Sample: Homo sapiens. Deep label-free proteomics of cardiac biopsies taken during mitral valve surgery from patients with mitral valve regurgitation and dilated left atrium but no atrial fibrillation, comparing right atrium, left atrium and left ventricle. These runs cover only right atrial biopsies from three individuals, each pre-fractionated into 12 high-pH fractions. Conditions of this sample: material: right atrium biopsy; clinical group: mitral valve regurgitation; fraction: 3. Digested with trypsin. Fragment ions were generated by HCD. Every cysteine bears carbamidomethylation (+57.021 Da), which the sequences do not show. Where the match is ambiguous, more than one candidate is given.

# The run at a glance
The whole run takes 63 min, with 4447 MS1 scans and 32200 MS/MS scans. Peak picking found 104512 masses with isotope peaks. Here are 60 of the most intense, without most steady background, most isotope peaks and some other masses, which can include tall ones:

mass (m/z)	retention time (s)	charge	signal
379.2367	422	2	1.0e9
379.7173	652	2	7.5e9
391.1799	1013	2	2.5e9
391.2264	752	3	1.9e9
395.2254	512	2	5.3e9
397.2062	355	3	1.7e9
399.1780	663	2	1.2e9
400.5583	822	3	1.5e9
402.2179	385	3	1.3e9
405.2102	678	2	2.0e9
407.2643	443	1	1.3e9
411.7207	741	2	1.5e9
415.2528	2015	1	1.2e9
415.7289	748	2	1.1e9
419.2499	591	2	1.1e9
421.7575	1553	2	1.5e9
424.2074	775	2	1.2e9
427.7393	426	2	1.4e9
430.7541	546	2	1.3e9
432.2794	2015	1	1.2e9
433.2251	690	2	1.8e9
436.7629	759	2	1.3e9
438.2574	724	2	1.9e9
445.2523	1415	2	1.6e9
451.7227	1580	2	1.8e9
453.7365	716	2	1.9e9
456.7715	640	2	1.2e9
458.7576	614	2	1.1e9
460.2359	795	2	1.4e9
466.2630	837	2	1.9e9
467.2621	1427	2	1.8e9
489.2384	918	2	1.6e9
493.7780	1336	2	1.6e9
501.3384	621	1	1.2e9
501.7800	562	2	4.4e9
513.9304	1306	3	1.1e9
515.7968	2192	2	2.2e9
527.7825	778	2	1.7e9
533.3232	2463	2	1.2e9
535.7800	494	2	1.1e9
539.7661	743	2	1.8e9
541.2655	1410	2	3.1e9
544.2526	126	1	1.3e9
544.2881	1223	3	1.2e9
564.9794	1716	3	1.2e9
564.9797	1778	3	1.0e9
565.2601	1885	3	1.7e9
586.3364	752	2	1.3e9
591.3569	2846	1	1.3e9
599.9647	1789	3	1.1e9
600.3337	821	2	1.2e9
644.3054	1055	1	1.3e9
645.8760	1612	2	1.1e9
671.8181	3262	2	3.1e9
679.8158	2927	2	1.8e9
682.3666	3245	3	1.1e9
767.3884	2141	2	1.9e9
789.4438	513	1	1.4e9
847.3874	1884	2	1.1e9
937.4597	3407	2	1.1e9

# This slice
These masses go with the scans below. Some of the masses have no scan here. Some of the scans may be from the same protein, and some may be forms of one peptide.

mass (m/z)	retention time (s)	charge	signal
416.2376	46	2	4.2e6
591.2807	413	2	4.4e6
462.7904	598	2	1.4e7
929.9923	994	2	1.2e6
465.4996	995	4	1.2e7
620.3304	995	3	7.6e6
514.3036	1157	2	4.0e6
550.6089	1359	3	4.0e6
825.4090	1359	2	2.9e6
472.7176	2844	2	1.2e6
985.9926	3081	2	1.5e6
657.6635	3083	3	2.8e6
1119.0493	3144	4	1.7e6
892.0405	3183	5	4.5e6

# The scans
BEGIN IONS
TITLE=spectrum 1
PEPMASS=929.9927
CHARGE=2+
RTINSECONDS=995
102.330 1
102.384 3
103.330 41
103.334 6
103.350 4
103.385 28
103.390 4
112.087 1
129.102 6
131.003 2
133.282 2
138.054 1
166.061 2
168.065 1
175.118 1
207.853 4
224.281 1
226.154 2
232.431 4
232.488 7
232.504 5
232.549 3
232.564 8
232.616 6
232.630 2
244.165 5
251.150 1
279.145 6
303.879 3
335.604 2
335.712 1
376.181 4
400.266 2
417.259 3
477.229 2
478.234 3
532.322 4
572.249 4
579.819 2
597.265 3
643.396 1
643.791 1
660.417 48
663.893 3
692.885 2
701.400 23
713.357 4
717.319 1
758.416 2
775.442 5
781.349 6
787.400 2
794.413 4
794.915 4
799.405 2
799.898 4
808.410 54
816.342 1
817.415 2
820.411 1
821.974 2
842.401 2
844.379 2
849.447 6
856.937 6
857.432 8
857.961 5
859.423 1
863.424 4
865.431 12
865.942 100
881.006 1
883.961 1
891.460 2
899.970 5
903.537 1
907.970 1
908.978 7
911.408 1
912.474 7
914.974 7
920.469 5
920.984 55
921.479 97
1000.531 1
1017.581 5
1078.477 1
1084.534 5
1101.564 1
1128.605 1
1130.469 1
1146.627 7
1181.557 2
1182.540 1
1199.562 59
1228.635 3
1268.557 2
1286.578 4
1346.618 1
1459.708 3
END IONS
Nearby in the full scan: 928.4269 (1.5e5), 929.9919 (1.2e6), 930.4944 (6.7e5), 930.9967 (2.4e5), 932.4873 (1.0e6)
Putative IDs: {"GSPSEVRENKDFIRPK": "99%"}
Protein: Serine/threonine-protein kinase DCLK1 (DCLK1, O15075)
Marked peaks: y2+ (244.165), y3+ (400.266), y5+ (660.417), y6+ (775.442), y7+ (903.537), y8+ (1017.581), y9+ (1146.627), y11++ (701.400), y14++ (857.961), b7+ (713.357), b8+ (842.401), b10+ (1084.534), b11+ (1199.562), b12+ (1346.618), b13+ (1459.708), b14++ (808.410), b15++ (856.937), y1-H2O+ (129.102), y2-H2O+ (226.154), y5-NH3+ (643.396), y6-NH3+ (758.416), y9-H2O+ (1128.605), y11-NH3++ (692.885), y14-NH3++ (849.447), b11-H2O+ (1181.557), b11-NH3+ (1182.540), b14-H2O++ (799.405), b14-NH3++ (799.898), p-H2O++ (920.984), p-NH3++ (921.479), internal-FIR (417.259), immonium R-NH3 (112.087), b15++ 13C (857.432)

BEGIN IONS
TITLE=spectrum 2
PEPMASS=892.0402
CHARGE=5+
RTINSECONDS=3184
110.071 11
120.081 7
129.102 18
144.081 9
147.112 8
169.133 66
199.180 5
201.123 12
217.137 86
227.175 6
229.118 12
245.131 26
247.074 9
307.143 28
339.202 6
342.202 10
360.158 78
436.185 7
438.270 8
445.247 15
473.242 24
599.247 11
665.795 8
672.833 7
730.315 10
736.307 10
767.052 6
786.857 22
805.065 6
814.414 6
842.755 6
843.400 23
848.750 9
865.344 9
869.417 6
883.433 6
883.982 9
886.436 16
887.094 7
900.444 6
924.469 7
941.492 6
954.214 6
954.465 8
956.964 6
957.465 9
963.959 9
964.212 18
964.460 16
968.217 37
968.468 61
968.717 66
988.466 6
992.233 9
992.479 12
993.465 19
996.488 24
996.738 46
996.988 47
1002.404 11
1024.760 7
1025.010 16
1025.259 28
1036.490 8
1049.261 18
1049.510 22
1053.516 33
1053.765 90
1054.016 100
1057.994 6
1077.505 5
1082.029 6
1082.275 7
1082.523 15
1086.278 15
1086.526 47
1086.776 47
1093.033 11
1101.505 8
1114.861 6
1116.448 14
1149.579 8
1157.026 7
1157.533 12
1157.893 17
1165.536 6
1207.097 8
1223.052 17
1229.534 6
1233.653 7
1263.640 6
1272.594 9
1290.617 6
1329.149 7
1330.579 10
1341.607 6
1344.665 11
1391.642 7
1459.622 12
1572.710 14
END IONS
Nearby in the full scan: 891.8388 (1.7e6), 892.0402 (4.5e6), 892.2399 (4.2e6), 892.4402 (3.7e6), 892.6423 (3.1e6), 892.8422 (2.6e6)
Putative IDs: {"IMDLLGDQVKLNHPVTHVDQSSDNIIIETLNHEHYECK via the M+1 peak": "98%"}
Protein: Amine oxidase [flavin-containing] A (MAOA, P21397)
Marked peaks: y1+ (147.112), y2+ (307.143), y3+ (436.185), y4+ (599.247), y5+ (736.307), y6+ (865.344), y7+ (1002.404), y8+ (1116.448), y9+ (1229.534), y10+ (1330.579), y10++ (665.795), y11+ (1459.622), y11++ (730.315), y12+ (1572.710), y12++ (786.857), y13++ (843.400), y15++ (956.964), y17++ (1057.994), y18++ (1101.505), y19++ (1165.536), y20++ (1223.052), y21++ (1272.594), y23++ (1391.642), y25+++ (993.465), y28+++ (1114.861), y33+++ (1290.617), b2+ (245.131), b3+ (360.158), b4+ (473.242), b8+ (886.436), b24++ (1329.149), y1-H2O+ (129.102), y19-NH3++ (1157.026), b9-NH3+ (968.468), a2+ (217.137), a4+ (445.247), internal-DLL (342.202), immonium H (110.071), y15++ 13C (957.465), y19-NH3++ 13C (1157.533)

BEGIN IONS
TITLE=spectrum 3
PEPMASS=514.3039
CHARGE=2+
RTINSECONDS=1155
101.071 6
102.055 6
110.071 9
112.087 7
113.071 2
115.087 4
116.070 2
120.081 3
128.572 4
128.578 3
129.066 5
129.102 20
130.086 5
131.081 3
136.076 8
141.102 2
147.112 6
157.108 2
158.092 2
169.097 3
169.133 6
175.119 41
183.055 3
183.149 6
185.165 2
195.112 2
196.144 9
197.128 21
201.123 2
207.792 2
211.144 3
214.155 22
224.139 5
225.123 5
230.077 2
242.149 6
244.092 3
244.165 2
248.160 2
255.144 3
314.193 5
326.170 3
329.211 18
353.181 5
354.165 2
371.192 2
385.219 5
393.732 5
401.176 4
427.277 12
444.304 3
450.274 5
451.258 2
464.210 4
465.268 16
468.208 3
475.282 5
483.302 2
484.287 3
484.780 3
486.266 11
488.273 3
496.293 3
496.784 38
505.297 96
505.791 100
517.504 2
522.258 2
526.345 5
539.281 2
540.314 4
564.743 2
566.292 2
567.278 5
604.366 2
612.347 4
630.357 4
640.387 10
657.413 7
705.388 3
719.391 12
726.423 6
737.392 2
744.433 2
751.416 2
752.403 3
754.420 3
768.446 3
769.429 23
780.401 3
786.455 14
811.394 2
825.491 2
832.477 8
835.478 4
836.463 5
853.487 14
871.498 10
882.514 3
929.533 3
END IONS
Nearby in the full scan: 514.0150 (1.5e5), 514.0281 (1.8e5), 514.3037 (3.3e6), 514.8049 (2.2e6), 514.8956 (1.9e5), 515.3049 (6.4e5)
Putative IDs: {"QIENVLRR": "99%"}
Protein: Eukaryotic translation initiation factor 2 subunit 2 (EIF2S2, P20042)
Marked peaks: y1+ (175.119), y3+ (444.304), y5+ (657.413), y5++ (329.211), y6+ (786.455), y6++ (393.732), y7++ (450.274), b2+ (242.149), b3+ (371.192), b7+ (853.487), y1-H2O+ (157.108), y1-NH3+ (158.092), y2-NH3+ (314.193), y3-NH3+ (427.277), y4-NH3+ (526.345), y5-NH3+ (640.387), y6-H2O+ (768.446), y6-NH3+ (769.429), y6-NH3++ (385.219), y7-NH3+ (882.514), b2-H2O+ (224.139), b2-NH3+ (225.123), b3-H2O+ (353.181), b3-NH3+ (354.165), b4-NH3+ (468.208), b5-H2O+ (566.292), b5-NH3+ (567.278), b7-H2O+ (835.478), b7-NH3+ (836.463), a1+ (101.071), a2+ (214.155), a7+ (825.491), p-H2O++ (505.297), p-NH3++ (505.791), internal-EN (244.092), internal-NVLR (483.302), immonium E (102.055), immonium R-NH3 (112.087)

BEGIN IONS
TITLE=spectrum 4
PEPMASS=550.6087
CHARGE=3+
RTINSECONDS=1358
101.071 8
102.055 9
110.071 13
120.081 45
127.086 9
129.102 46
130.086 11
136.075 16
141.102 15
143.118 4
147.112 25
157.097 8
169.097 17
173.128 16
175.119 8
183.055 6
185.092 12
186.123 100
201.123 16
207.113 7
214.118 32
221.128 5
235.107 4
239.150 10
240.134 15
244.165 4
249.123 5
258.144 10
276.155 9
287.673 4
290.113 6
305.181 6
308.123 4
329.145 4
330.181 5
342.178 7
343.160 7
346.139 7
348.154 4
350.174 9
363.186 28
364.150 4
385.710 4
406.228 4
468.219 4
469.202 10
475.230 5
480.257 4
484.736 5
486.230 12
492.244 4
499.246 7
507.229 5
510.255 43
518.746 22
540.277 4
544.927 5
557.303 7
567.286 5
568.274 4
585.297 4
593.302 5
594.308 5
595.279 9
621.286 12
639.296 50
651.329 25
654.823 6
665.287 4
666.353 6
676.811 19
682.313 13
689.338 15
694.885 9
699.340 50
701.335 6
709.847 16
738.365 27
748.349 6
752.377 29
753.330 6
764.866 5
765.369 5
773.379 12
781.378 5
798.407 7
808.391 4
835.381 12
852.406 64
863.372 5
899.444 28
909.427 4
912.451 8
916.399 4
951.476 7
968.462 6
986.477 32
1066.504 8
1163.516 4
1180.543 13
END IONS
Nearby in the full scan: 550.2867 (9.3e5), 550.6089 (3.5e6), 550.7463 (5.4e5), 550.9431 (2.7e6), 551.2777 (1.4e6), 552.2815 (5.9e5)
Putative IDs: {"NVQKNDVNVEFSEK": "99%"}
Protein: Protein SGT1 homolog (SUGT1, Q9Y2Z0)
Marked peaks: y1+ (147.112), y2+ (276.155), y3+ (363.186), y4+ (510.255), y5+ (639.296), y6+ (738.365), y7+ (852.406), y8+ (951.476), y9+ (1066.504), y10+ (1180.543), y11++ (654.823), b2+ (214.118), b3+ (342.178), b6+ (699.340), b6++ (350.174), b7+ (798.407), b8+ (912.451), y1-H2O+ (129.102), y1-NH3+ (130.086), y2-H2O+ (258.144), y4-H2O+ (492.244), y5-H2O+ (621.286), y7-NH3+ (835.381), y10-NH3+ (1163.516), y12-H2O++ (709.847), b5-NH3+ (567.286), b6-NH3+ (682.313), b7-NH3+ (781.378), a2+ (186.123), p-NH3+++ (544.927), internal-FS-CO (207.113), internal-FS (235.107), internal-NDV (329.145), internal-NVE (343.160), internal-EFS-H2O (346.139), internal-EFS (364.150), internal-QKND (486.230), immonium Q (101.071), immonium E (102.055), immonium F (120.081)
Further peaks fit a co-eluting peptide: ISFTGSTTTGK/2 at m/z 550.29, with b2+ (201.123), y3+ (305.181), y4+ (406.228), y6+ (594.308), y7+ (651.329), y8+ (752.377), y9+ (899.444), y10+ (986.477)

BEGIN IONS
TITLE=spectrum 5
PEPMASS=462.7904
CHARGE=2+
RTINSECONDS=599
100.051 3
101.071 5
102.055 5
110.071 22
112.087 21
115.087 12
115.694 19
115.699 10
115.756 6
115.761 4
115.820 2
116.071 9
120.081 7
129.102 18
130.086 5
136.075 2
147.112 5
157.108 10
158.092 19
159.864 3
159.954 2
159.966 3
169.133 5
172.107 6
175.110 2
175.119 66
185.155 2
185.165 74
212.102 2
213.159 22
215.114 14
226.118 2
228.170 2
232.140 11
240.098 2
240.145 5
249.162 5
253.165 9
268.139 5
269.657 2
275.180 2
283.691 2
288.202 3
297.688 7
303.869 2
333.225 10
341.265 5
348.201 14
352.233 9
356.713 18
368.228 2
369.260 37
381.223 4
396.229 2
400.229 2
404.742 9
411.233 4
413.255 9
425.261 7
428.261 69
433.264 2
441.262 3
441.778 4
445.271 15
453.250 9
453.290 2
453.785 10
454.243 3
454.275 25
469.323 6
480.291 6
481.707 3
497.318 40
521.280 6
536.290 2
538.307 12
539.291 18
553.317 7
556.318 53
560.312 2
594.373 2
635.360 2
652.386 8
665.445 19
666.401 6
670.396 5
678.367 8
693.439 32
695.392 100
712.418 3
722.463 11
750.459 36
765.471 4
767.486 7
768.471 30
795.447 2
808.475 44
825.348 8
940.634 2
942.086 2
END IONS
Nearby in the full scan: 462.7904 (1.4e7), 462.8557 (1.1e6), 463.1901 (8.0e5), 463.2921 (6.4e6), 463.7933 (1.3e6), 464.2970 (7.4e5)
Putative IDs: {"VIRQPVGR": "99%"}
Protein: Amine oxidase [flavin-containing] A (MAOA, P21397)
Marked peaks: y1+ (175.119), y2+ (232.140), y4+ (428.261), y5+ (556.318), y6+ (712.418), y6++ (356.713), y7++ (413.255), b2+ (213.159), b3+ (369.260), b4+ (497.318), b4++ (249.162), b5+ (594.373), b5++ (297.688), b6+ (693.439), b7+ (750.459), y1-H2O+ (157.108), y1-NH3+ (158.092), y2-NH3+ (215.114), y4-NH3+ (411.233), y5-NH3+ (539.291), y6-NH3+ (695.392), y6-NH3++ (348.201), y7-NH3+ (808.475), y7-NH3++ (404.742), b3-NH3+ (352.233), b4-NH3+ (480.291), a2+ (185.165), a3+ (341.265), a4+ (469.323), a6+ (665.445), a7+ (722.463), p-H2O++ (453.785), p-NH3++ (454.275), internal-QP (226.118), immonium Q (101.071), immonium R-NH3 (112.087)

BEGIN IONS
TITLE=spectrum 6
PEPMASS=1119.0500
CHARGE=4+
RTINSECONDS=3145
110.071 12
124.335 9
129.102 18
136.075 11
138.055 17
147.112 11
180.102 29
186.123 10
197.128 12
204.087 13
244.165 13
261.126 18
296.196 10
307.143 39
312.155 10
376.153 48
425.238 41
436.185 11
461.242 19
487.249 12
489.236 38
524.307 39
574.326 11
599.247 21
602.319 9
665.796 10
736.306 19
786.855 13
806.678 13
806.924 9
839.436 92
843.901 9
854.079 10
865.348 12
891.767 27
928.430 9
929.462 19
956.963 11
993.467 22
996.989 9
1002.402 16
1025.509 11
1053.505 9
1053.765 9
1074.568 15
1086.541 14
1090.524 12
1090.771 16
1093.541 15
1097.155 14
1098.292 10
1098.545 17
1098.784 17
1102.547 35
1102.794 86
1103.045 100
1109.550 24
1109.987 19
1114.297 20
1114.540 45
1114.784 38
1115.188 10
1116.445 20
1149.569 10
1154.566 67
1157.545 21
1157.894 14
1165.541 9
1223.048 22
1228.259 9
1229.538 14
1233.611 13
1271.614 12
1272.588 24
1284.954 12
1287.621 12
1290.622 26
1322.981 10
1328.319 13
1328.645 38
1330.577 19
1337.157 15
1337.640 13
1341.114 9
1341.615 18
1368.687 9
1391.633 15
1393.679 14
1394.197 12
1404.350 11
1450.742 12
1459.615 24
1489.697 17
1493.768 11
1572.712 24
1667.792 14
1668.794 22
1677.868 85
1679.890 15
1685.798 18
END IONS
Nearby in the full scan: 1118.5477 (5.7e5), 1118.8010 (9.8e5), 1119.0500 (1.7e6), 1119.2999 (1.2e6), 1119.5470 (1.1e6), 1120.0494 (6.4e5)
Putative IDs: {"IM[Oxidation]DLLGDQVKLNHPVTHVDQSSDNIIIETLNHEHYECK via the M+2 peak": "98%"}
Protein: Amine oxidase [flavin-containing] A (MAOA, P21397)
Marked peaks: y1+ (147.112), y2+ (307.143), y3+ (436.185), y4+ (599.247), y5+ (736.306), y6+ (865.348), y7+ (1002.402), y8+ (1116.445), y9+ (1229.538), y10+ (1330.577), y10++ (665.796), y11+ (1459.615), y12+ (1572.712), y12++ (786.855), y13+ (1685.798), y15++ (956.963), y19++ (1165.541), y20++ (1223.048), y21++ (1272.588), y22++ (1341.114), y23++ (1391.633), y25++ (1489.697), y25+++ (993.467), y32+++ (1271.614), y33+++ (1290.622), y34+++ (1328.319), y36+++ (1404.350), b2+ (261.126), b3+ (376.153), b4+ (489.236), b5+ (602.319), b13+ (1493.768), b24++ (1337.157), b24+++ (891.767), b25++ (1393.679), b25+++ (929.462), y1-H2O+ (129.102), y13-H2O+ (1667.792), b2-CH4SO+ (197.128), b3-CH4SO+ (312.155), b4-CH4SO+ (425.238), b24-NH3++ (1328.645), a4+ (461.242), a5+ (574.326), p-CH4SO++++ (1102.547), p-NH3++++ (1114.297), immonium H (110.071), immonium Y (136.075), p-CH4SO++++ 13C (1102.794), p-CH4SO++++ 13C2 (1103.045), p-NH3++++ 13C (1114.540), p-NH3++++ 13C2 (1114.784), y22++ 13C (1341.615), y13-H2O+ 13C (1668.794)

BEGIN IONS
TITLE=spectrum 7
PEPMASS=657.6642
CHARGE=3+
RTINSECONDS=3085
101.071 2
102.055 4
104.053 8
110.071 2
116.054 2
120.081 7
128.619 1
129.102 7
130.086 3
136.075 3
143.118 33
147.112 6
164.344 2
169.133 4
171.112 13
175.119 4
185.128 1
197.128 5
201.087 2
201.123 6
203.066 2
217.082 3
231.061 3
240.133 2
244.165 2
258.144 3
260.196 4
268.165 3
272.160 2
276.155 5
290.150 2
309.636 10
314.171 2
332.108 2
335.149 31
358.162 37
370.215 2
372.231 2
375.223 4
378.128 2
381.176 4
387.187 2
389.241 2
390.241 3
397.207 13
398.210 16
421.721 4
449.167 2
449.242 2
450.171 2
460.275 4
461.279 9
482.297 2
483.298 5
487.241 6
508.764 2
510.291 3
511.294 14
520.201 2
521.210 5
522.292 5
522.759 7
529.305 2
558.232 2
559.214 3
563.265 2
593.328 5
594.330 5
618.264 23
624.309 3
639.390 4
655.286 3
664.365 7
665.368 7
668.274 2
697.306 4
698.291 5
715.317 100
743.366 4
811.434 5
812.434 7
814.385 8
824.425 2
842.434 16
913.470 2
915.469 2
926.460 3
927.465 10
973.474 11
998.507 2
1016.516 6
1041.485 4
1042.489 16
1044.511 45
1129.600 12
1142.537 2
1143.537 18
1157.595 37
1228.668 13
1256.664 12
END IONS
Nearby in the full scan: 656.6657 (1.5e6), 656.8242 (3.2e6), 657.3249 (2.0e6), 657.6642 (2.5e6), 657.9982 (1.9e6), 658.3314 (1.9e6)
Putative IDs: {"ENIRTEVMALVPPADCR": "99%"}
Protein: Guanidinoacetate N-methyltransferase (GAMT, Q14353)
Marked peaks: y1+ (175.119), y2+ (335.149), y3+ (450.171), y4+ (521.210), y5+ (618.264), y5++ (309.636), y6+ (715.317), y6++ (358.162), y7+ (814.385), y8+ (927.465), y9+ (998.507), b6+ (743.366), b7+ (842.434), b7++ (421.721), b8+ (973.474), b8++ (487.241), b9+ (1044.511), b9++ (522.759), b10+ (1157.595), b11+ (1256.664), y6-H2O+ (697.306), y6-NH3+ (698.291), b7-H2O+ (824.425), a1+ (102.055), a9+ (1016.516), a10+ (1129.600), a11+ (1228.668), internal-VP-CO (169.133), internal-AL (185.128), internal-VP (197.128), internal-PPAD (381.176), immonium M (104.053)

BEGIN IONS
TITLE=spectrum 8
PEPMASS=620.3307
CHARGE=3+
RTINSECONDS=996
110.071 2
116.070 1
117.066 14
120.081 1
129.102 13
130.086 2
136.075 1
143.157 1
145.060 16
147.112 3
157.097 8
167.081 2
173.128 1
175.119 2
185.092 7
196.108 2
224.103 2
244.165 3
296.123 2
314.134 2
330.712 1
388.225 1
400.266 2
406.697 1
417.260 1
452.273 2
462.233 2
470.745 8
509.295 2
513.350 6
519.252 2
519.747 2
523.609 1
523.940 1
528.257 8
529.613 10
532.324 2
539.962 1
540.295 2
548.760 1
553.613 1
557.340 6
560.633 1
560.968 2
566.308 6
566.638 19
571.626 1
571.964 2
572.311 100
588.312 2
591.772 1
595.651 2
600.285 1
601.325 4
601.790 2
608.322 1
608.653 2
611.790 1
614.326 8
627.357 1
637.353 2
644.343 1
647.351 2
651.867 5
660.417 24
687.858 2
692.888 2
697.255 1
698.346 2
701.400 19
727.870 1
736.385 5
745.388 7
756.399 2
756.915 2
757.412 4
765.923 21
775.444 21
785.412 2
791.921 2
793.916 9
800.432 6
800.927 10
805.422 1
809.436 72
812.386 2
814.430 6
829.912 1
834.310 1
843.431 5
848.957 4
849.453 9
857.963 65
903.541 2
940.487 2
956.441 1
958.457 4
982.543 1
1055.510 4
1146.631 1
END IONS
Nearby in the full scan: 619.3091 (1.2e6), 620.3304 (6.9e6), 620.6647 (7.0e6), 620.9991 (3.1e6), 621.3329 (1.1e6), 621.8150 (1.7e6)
Same neutral mass as scan 1, in a different charge state and at about the same time. Shared peaks include that scan's y2+, y3+, y5+, y6+, y7+, y9+, y11++ and y14++.
Putative IDs: {"GSPSEVRENKDFIRPK": "99%"}
Protein: Serine/threonine-protein kinase DCLK1 (DCLK1, O15075)
Marked peaks: y1+ (147.112), y2+ (244.165), y3+ (400.266), y4+ (513.350), y5+ (660.417), y5++ (330.712), y6+ (775.444), y6++ (388.225), y7+ (903.541), y7++ (452.273), y8++ (509.295), y9+ (1146.631), y10++ (651.867), y11++ (701.400), y12++ (765.923), y13++ (809.436), y13+++ (539.962), y14++ (857.963), y14+++ (572.311), y15+++ (601.325), b2+ (145.060), b9+ (956.441), b11++ (600.285), y1-H2O+ (129.102), y1-NH3+ (130.086), y11-NH3++ (692.888), y12-H2O++ (756.915), y12-NH3++ (757.412), y13-H2O++ (800.432), y13-NH3++ (800.927), y14-H2O++ (848.957), y14-NH3++ (849.453), b3-H2O+ (224.103), b11-NH3++ (591.772), a2+ (117.066), p-H2O+++ (614.326), internal-SP-CO (157.097), internal-SP-H2O (167.081), internal-SP (185.092), internal-PSE-H2O (296.123), internal-PSE (314.134), internal-FIR (417.260), internal-PSEVRE (698.346), immonium F (120.081), y13+++ 13C (540.295)

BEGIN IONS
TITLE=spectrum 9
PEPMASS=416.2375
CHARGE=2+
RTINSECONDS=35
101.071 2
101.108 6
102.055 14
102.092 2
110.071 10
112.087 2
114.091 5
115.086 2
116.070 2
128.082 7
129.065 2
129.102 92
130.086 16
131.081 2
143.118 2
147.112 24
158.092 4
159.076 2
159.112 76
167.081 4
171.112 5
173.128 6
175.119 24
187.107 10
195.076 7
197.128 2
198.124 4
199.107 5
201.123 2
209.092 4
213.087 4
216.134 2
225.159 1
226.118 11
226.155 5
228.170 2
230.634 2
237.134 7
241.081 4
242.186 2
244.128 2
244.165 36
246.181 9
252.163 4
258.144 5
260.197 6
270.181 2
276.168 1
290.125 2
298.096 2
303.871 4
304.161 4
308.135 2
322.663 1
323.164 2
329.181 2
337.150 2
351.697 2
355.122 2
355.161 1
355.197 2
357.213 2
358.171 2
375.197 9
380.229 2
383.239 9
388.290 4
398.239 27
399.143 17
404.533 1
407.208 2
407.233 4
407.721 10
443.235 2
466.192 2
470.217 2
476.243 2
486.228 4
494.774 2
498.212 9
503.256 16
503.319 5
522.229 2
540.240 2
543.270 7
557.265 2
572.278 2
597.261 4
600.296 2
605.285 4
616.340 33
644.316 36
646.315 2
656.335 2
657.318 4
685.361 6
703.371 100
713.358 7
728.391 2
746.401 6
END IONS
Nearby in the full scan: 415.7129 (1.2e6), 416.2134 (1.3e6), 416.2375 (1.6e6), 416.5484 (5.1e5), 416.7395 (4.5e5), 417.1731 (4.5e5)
Putative IDs: {"KSLQAER": "99%"}
Protein: Arginine--tRNA ligase, cytoplasmic (RARS1, P54136)
Marked peaks: y1+ (175.119), y2+ (304.161), y3+ (375.197), y4+ (503.256), y5+ (616.340), y6+ (703.371), b2+ (216.134), b6++ (329.181), y1-NH3+ (158.092), y3-NH3+ (358.171), y4-NH3+ (486.228), y6-H2O+ (685.361), b2-H2O+ (198.124), b2-NH3+ (199.107), a1+ (101.108), p-H2O++ (407.233), p-NH3++ (407.721), immonium Q (101.071), immonium E (102.055), immonium R-NH3 (112.087)

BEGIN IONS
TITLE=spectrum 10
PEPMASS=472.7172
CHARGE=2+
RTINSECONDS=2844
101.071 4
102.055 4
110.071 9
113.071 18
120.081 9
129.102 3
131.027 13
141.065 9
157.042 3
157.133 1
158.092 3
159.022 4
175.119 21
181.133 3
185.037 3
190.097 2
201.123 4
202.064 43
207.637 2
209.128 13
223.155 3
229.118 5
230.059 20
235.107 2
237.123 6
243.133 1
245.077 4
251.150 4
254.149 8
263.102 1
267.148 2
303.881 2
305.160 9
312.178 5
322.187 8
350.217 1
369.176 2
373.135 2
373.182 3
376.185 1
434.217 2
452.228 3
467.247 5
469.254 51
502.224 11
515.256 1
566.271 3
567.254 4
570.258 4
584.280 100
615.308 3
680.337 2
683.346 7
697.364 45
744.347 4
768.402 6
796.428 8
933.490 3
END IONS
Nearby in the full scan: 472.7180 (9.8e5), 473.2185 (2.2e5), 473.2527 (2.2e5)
Putative IDs: {"TCVDFFR": "99%"}
Protein: LETM1 domain-containing protein LETM2, mitochondrial (LETM2, Q2VYF4)
Marked peaks: y1+ (175.119), y2+ (322.187), y3+ (469.254), y4+ (584.280), y5+ (683.346), y1-NH3+ (158.092), y2-NH3+ (305.160), y3-NH3+ (452.228), y4-H2O+ (566.271), y4-NH3+ (567.254), internal-DF-CO (235.107), internal-DF (263.102), immonium F (120.081)

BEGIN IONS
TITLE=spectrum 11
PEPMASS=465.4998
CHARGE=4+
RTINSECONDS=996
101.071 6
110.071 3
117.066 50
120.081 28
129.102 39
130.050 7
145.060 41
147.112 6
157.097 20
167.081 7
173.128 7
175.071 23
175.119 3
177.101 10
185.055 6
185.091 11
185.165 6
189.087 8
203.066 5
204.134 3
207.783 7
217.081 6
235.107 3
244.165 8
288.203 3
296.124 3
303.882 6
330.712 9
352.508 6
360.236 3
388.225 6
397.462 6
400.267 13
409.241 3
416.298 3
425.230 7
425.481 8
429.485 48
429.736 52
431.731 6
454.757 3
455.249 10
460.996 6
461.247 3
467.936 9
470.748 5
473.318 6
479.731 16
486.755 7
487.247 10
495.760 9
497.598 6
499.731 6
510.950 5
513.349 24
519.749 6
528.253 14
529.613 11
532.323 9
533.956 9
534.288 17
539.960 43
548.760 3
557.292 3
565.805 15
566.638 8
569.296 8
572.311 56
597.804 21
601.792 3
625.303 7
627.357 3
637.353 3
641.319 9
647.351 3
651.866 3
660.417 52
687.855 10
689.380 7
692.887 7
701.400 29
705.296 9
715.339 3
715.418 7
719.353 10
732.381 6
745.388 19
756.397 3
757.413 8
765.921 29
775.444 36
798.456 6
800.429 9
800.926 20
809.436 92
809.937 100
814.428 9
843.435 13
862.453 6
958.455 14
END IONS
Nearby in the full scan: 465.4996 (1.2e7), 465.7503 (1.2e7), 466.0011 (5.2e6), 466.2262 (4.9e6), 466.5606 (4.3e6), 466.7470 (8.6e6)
The same neutral mass as scan 8, in a different charge state and at about the same time. Shared peaks include scan 8's y6+, y6++, y10++, y11++, y12++, y13++, y13+++ and y14+++.
Putative IDs: {"GSPSEVRENKDFIRPK": "99%"}
Protein: Serine/threonine-protein kinase DCLK1 (DCLK1, O15075)
Marked peaks: y1+ (147.112), y2+ (244.165), y3+ (400.267), y4+ (513.349), y5+ (660.417), y5++ (330.712), y6+ (775.444), y6++ (388.225), y10++ (651.866), y11++ (701.400), y11+++ (467.936), y12++ (765.921), y12+++ (510.950), y13++ (809.436), y13+++ (539.960), y14+++ (572.311), y14++++ (429.485), b2+ (145.060), b13+++ (487.247), y1-H2O+ (129.102), y11-NH3++ (692.887), y12-NH3++ (757.413), y13-H2O++ (800.429), y13-NH3++ (800.926), a2+ (117.066), p-H2O++++ (460.996), internal-SP-CO (157.097), internal-SP-H2O (167.081), internal-SP (185.091), internal-SE-CO (189.087), internal-SE (217.081), immonium F (120.081), y14++++ 13C (429.736), p-H2O++++ 13C (461.247), y13++ 13C (809.937)

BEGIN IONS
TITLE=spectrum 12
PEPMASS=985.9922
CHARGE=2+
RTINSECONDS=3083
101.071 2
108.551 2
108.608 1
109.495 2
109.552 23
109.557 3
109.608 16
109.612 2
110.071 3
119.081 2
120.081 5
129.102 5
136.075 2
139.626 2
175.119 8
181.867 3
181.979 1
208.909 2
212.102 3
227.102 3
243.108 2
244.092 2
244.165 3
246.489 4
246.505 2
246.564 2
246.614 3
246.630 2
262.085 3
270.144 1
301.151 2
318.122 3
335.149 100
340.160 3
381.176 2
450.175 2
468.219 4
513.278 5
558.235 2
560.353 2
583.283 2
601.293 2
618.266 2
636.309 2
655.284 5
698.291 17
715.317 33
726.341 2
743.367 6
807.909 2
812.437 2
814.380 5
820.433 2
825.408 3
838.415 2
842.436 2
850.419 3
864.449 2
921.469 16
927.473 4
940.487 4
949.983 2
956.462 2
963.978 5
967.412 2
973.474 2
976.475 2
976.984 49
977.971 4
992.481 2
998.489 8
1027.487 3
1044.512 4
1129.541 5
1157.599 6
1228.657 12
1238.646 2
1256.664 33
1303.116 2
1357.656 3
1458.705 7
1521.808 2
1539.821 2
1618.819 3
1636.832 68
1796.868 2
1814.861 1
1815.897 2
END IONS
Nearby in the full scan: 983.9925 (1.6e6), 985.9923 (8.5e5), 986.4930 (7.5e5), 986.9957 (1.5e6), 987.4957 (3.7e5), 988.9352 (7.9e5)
The same neutral mass as scan 7, in a different charge state and at about the same time. The peaks in common include scan 7's b11+, y1+, y2+, y3+, y5+, y6+, y7+ and y8+.
Putative IDs: {"ENIRTEVMALVPPADCR": "99%"}
Protein: Guanidinoacetate N-methyltransferase (GAMT, Q14353)
Marked peaks: y1+ (175.119), y2+ (335.149), y3+ (450.175), y5+ (618.266), y6+ (715.317), y7+ (814.380), y8+ (927.473), y10+ (1129.541), y12+ (1357.656), y13+ (1458.705), y14++ (807.909), y15++ (864.449), y16++ (921.469), b2+ (244.092), b4+ (513.278), b6+ (743.367), b7+ (842.436), b8+ (973.474), b9+ (1044.512), b10+ (1157.599), b11+ (1256.664), b14+ (1521.808), b15+ (1636.832), b16+ (1796.868), y2-NH3+ (318.122), y6-NH3+ (698.291), b6-NH3+ (726.341), b7-NH3+ (825.408), b9-NH3+ (1027.487), b11-H2O+ (1238.646), b15-H2O+ (1618.819), p-H2O++ (976.984), internal-PPAD (381.176)

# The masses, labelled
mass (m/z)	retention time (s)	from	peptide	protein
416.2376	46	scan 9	KSLQAER	RARS1
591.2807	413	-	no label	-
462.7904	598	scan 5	VIRQPVGR	MAOA
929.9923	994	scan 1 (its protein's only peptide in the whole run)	GSPSEVRENKDFIRPK	DCLK1 (rests on one peptide)
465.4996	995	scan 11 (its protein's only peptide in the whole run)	GSPSEVRENKDFIRPK	DCLK1 (rests on one peptide)
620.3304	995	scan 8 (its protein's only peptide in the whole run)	GSPSEVRENKDFIRPK	DCLK1 (rests on one peptide)
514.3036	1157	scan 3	QIENVLRR	EIF2S2
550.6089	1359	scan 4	NVQKNDVNVEFSEK	SUGT1
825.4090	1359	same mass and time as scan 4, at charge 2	NVQKNDVNVEFSEK	SUGT1
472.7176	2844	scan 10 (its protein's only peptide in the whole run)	TCVDFFR	LETM2 (rests on one peptide)
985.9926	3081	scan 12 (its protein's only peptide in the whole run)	ENIRTEVMALVPPADCR	GAMT (rests on one peptide)
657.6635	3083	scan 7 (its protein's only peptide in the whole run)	ENIRTEVMALVPPADCR	GAMT (rests on one peptide)
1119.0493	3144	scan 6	IM[Oxidation]DLLGDQVKLNHPVTHVDQSSDNIIIETLNHEHYECK via the M+2 peak	MAOA
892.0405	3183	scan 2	IMDLLGDQVKLNHPVTHVDQSSDNIIIETLNHEHYECK via the M+1 peak	MAOA

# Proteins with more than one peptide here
- Scans 2, 5 and 6: 2 peptides of Amine oxidase [flavin-containing] A (MAOA, P21397). These scans cover residues 230-267 and 422-429 of its 527 residues.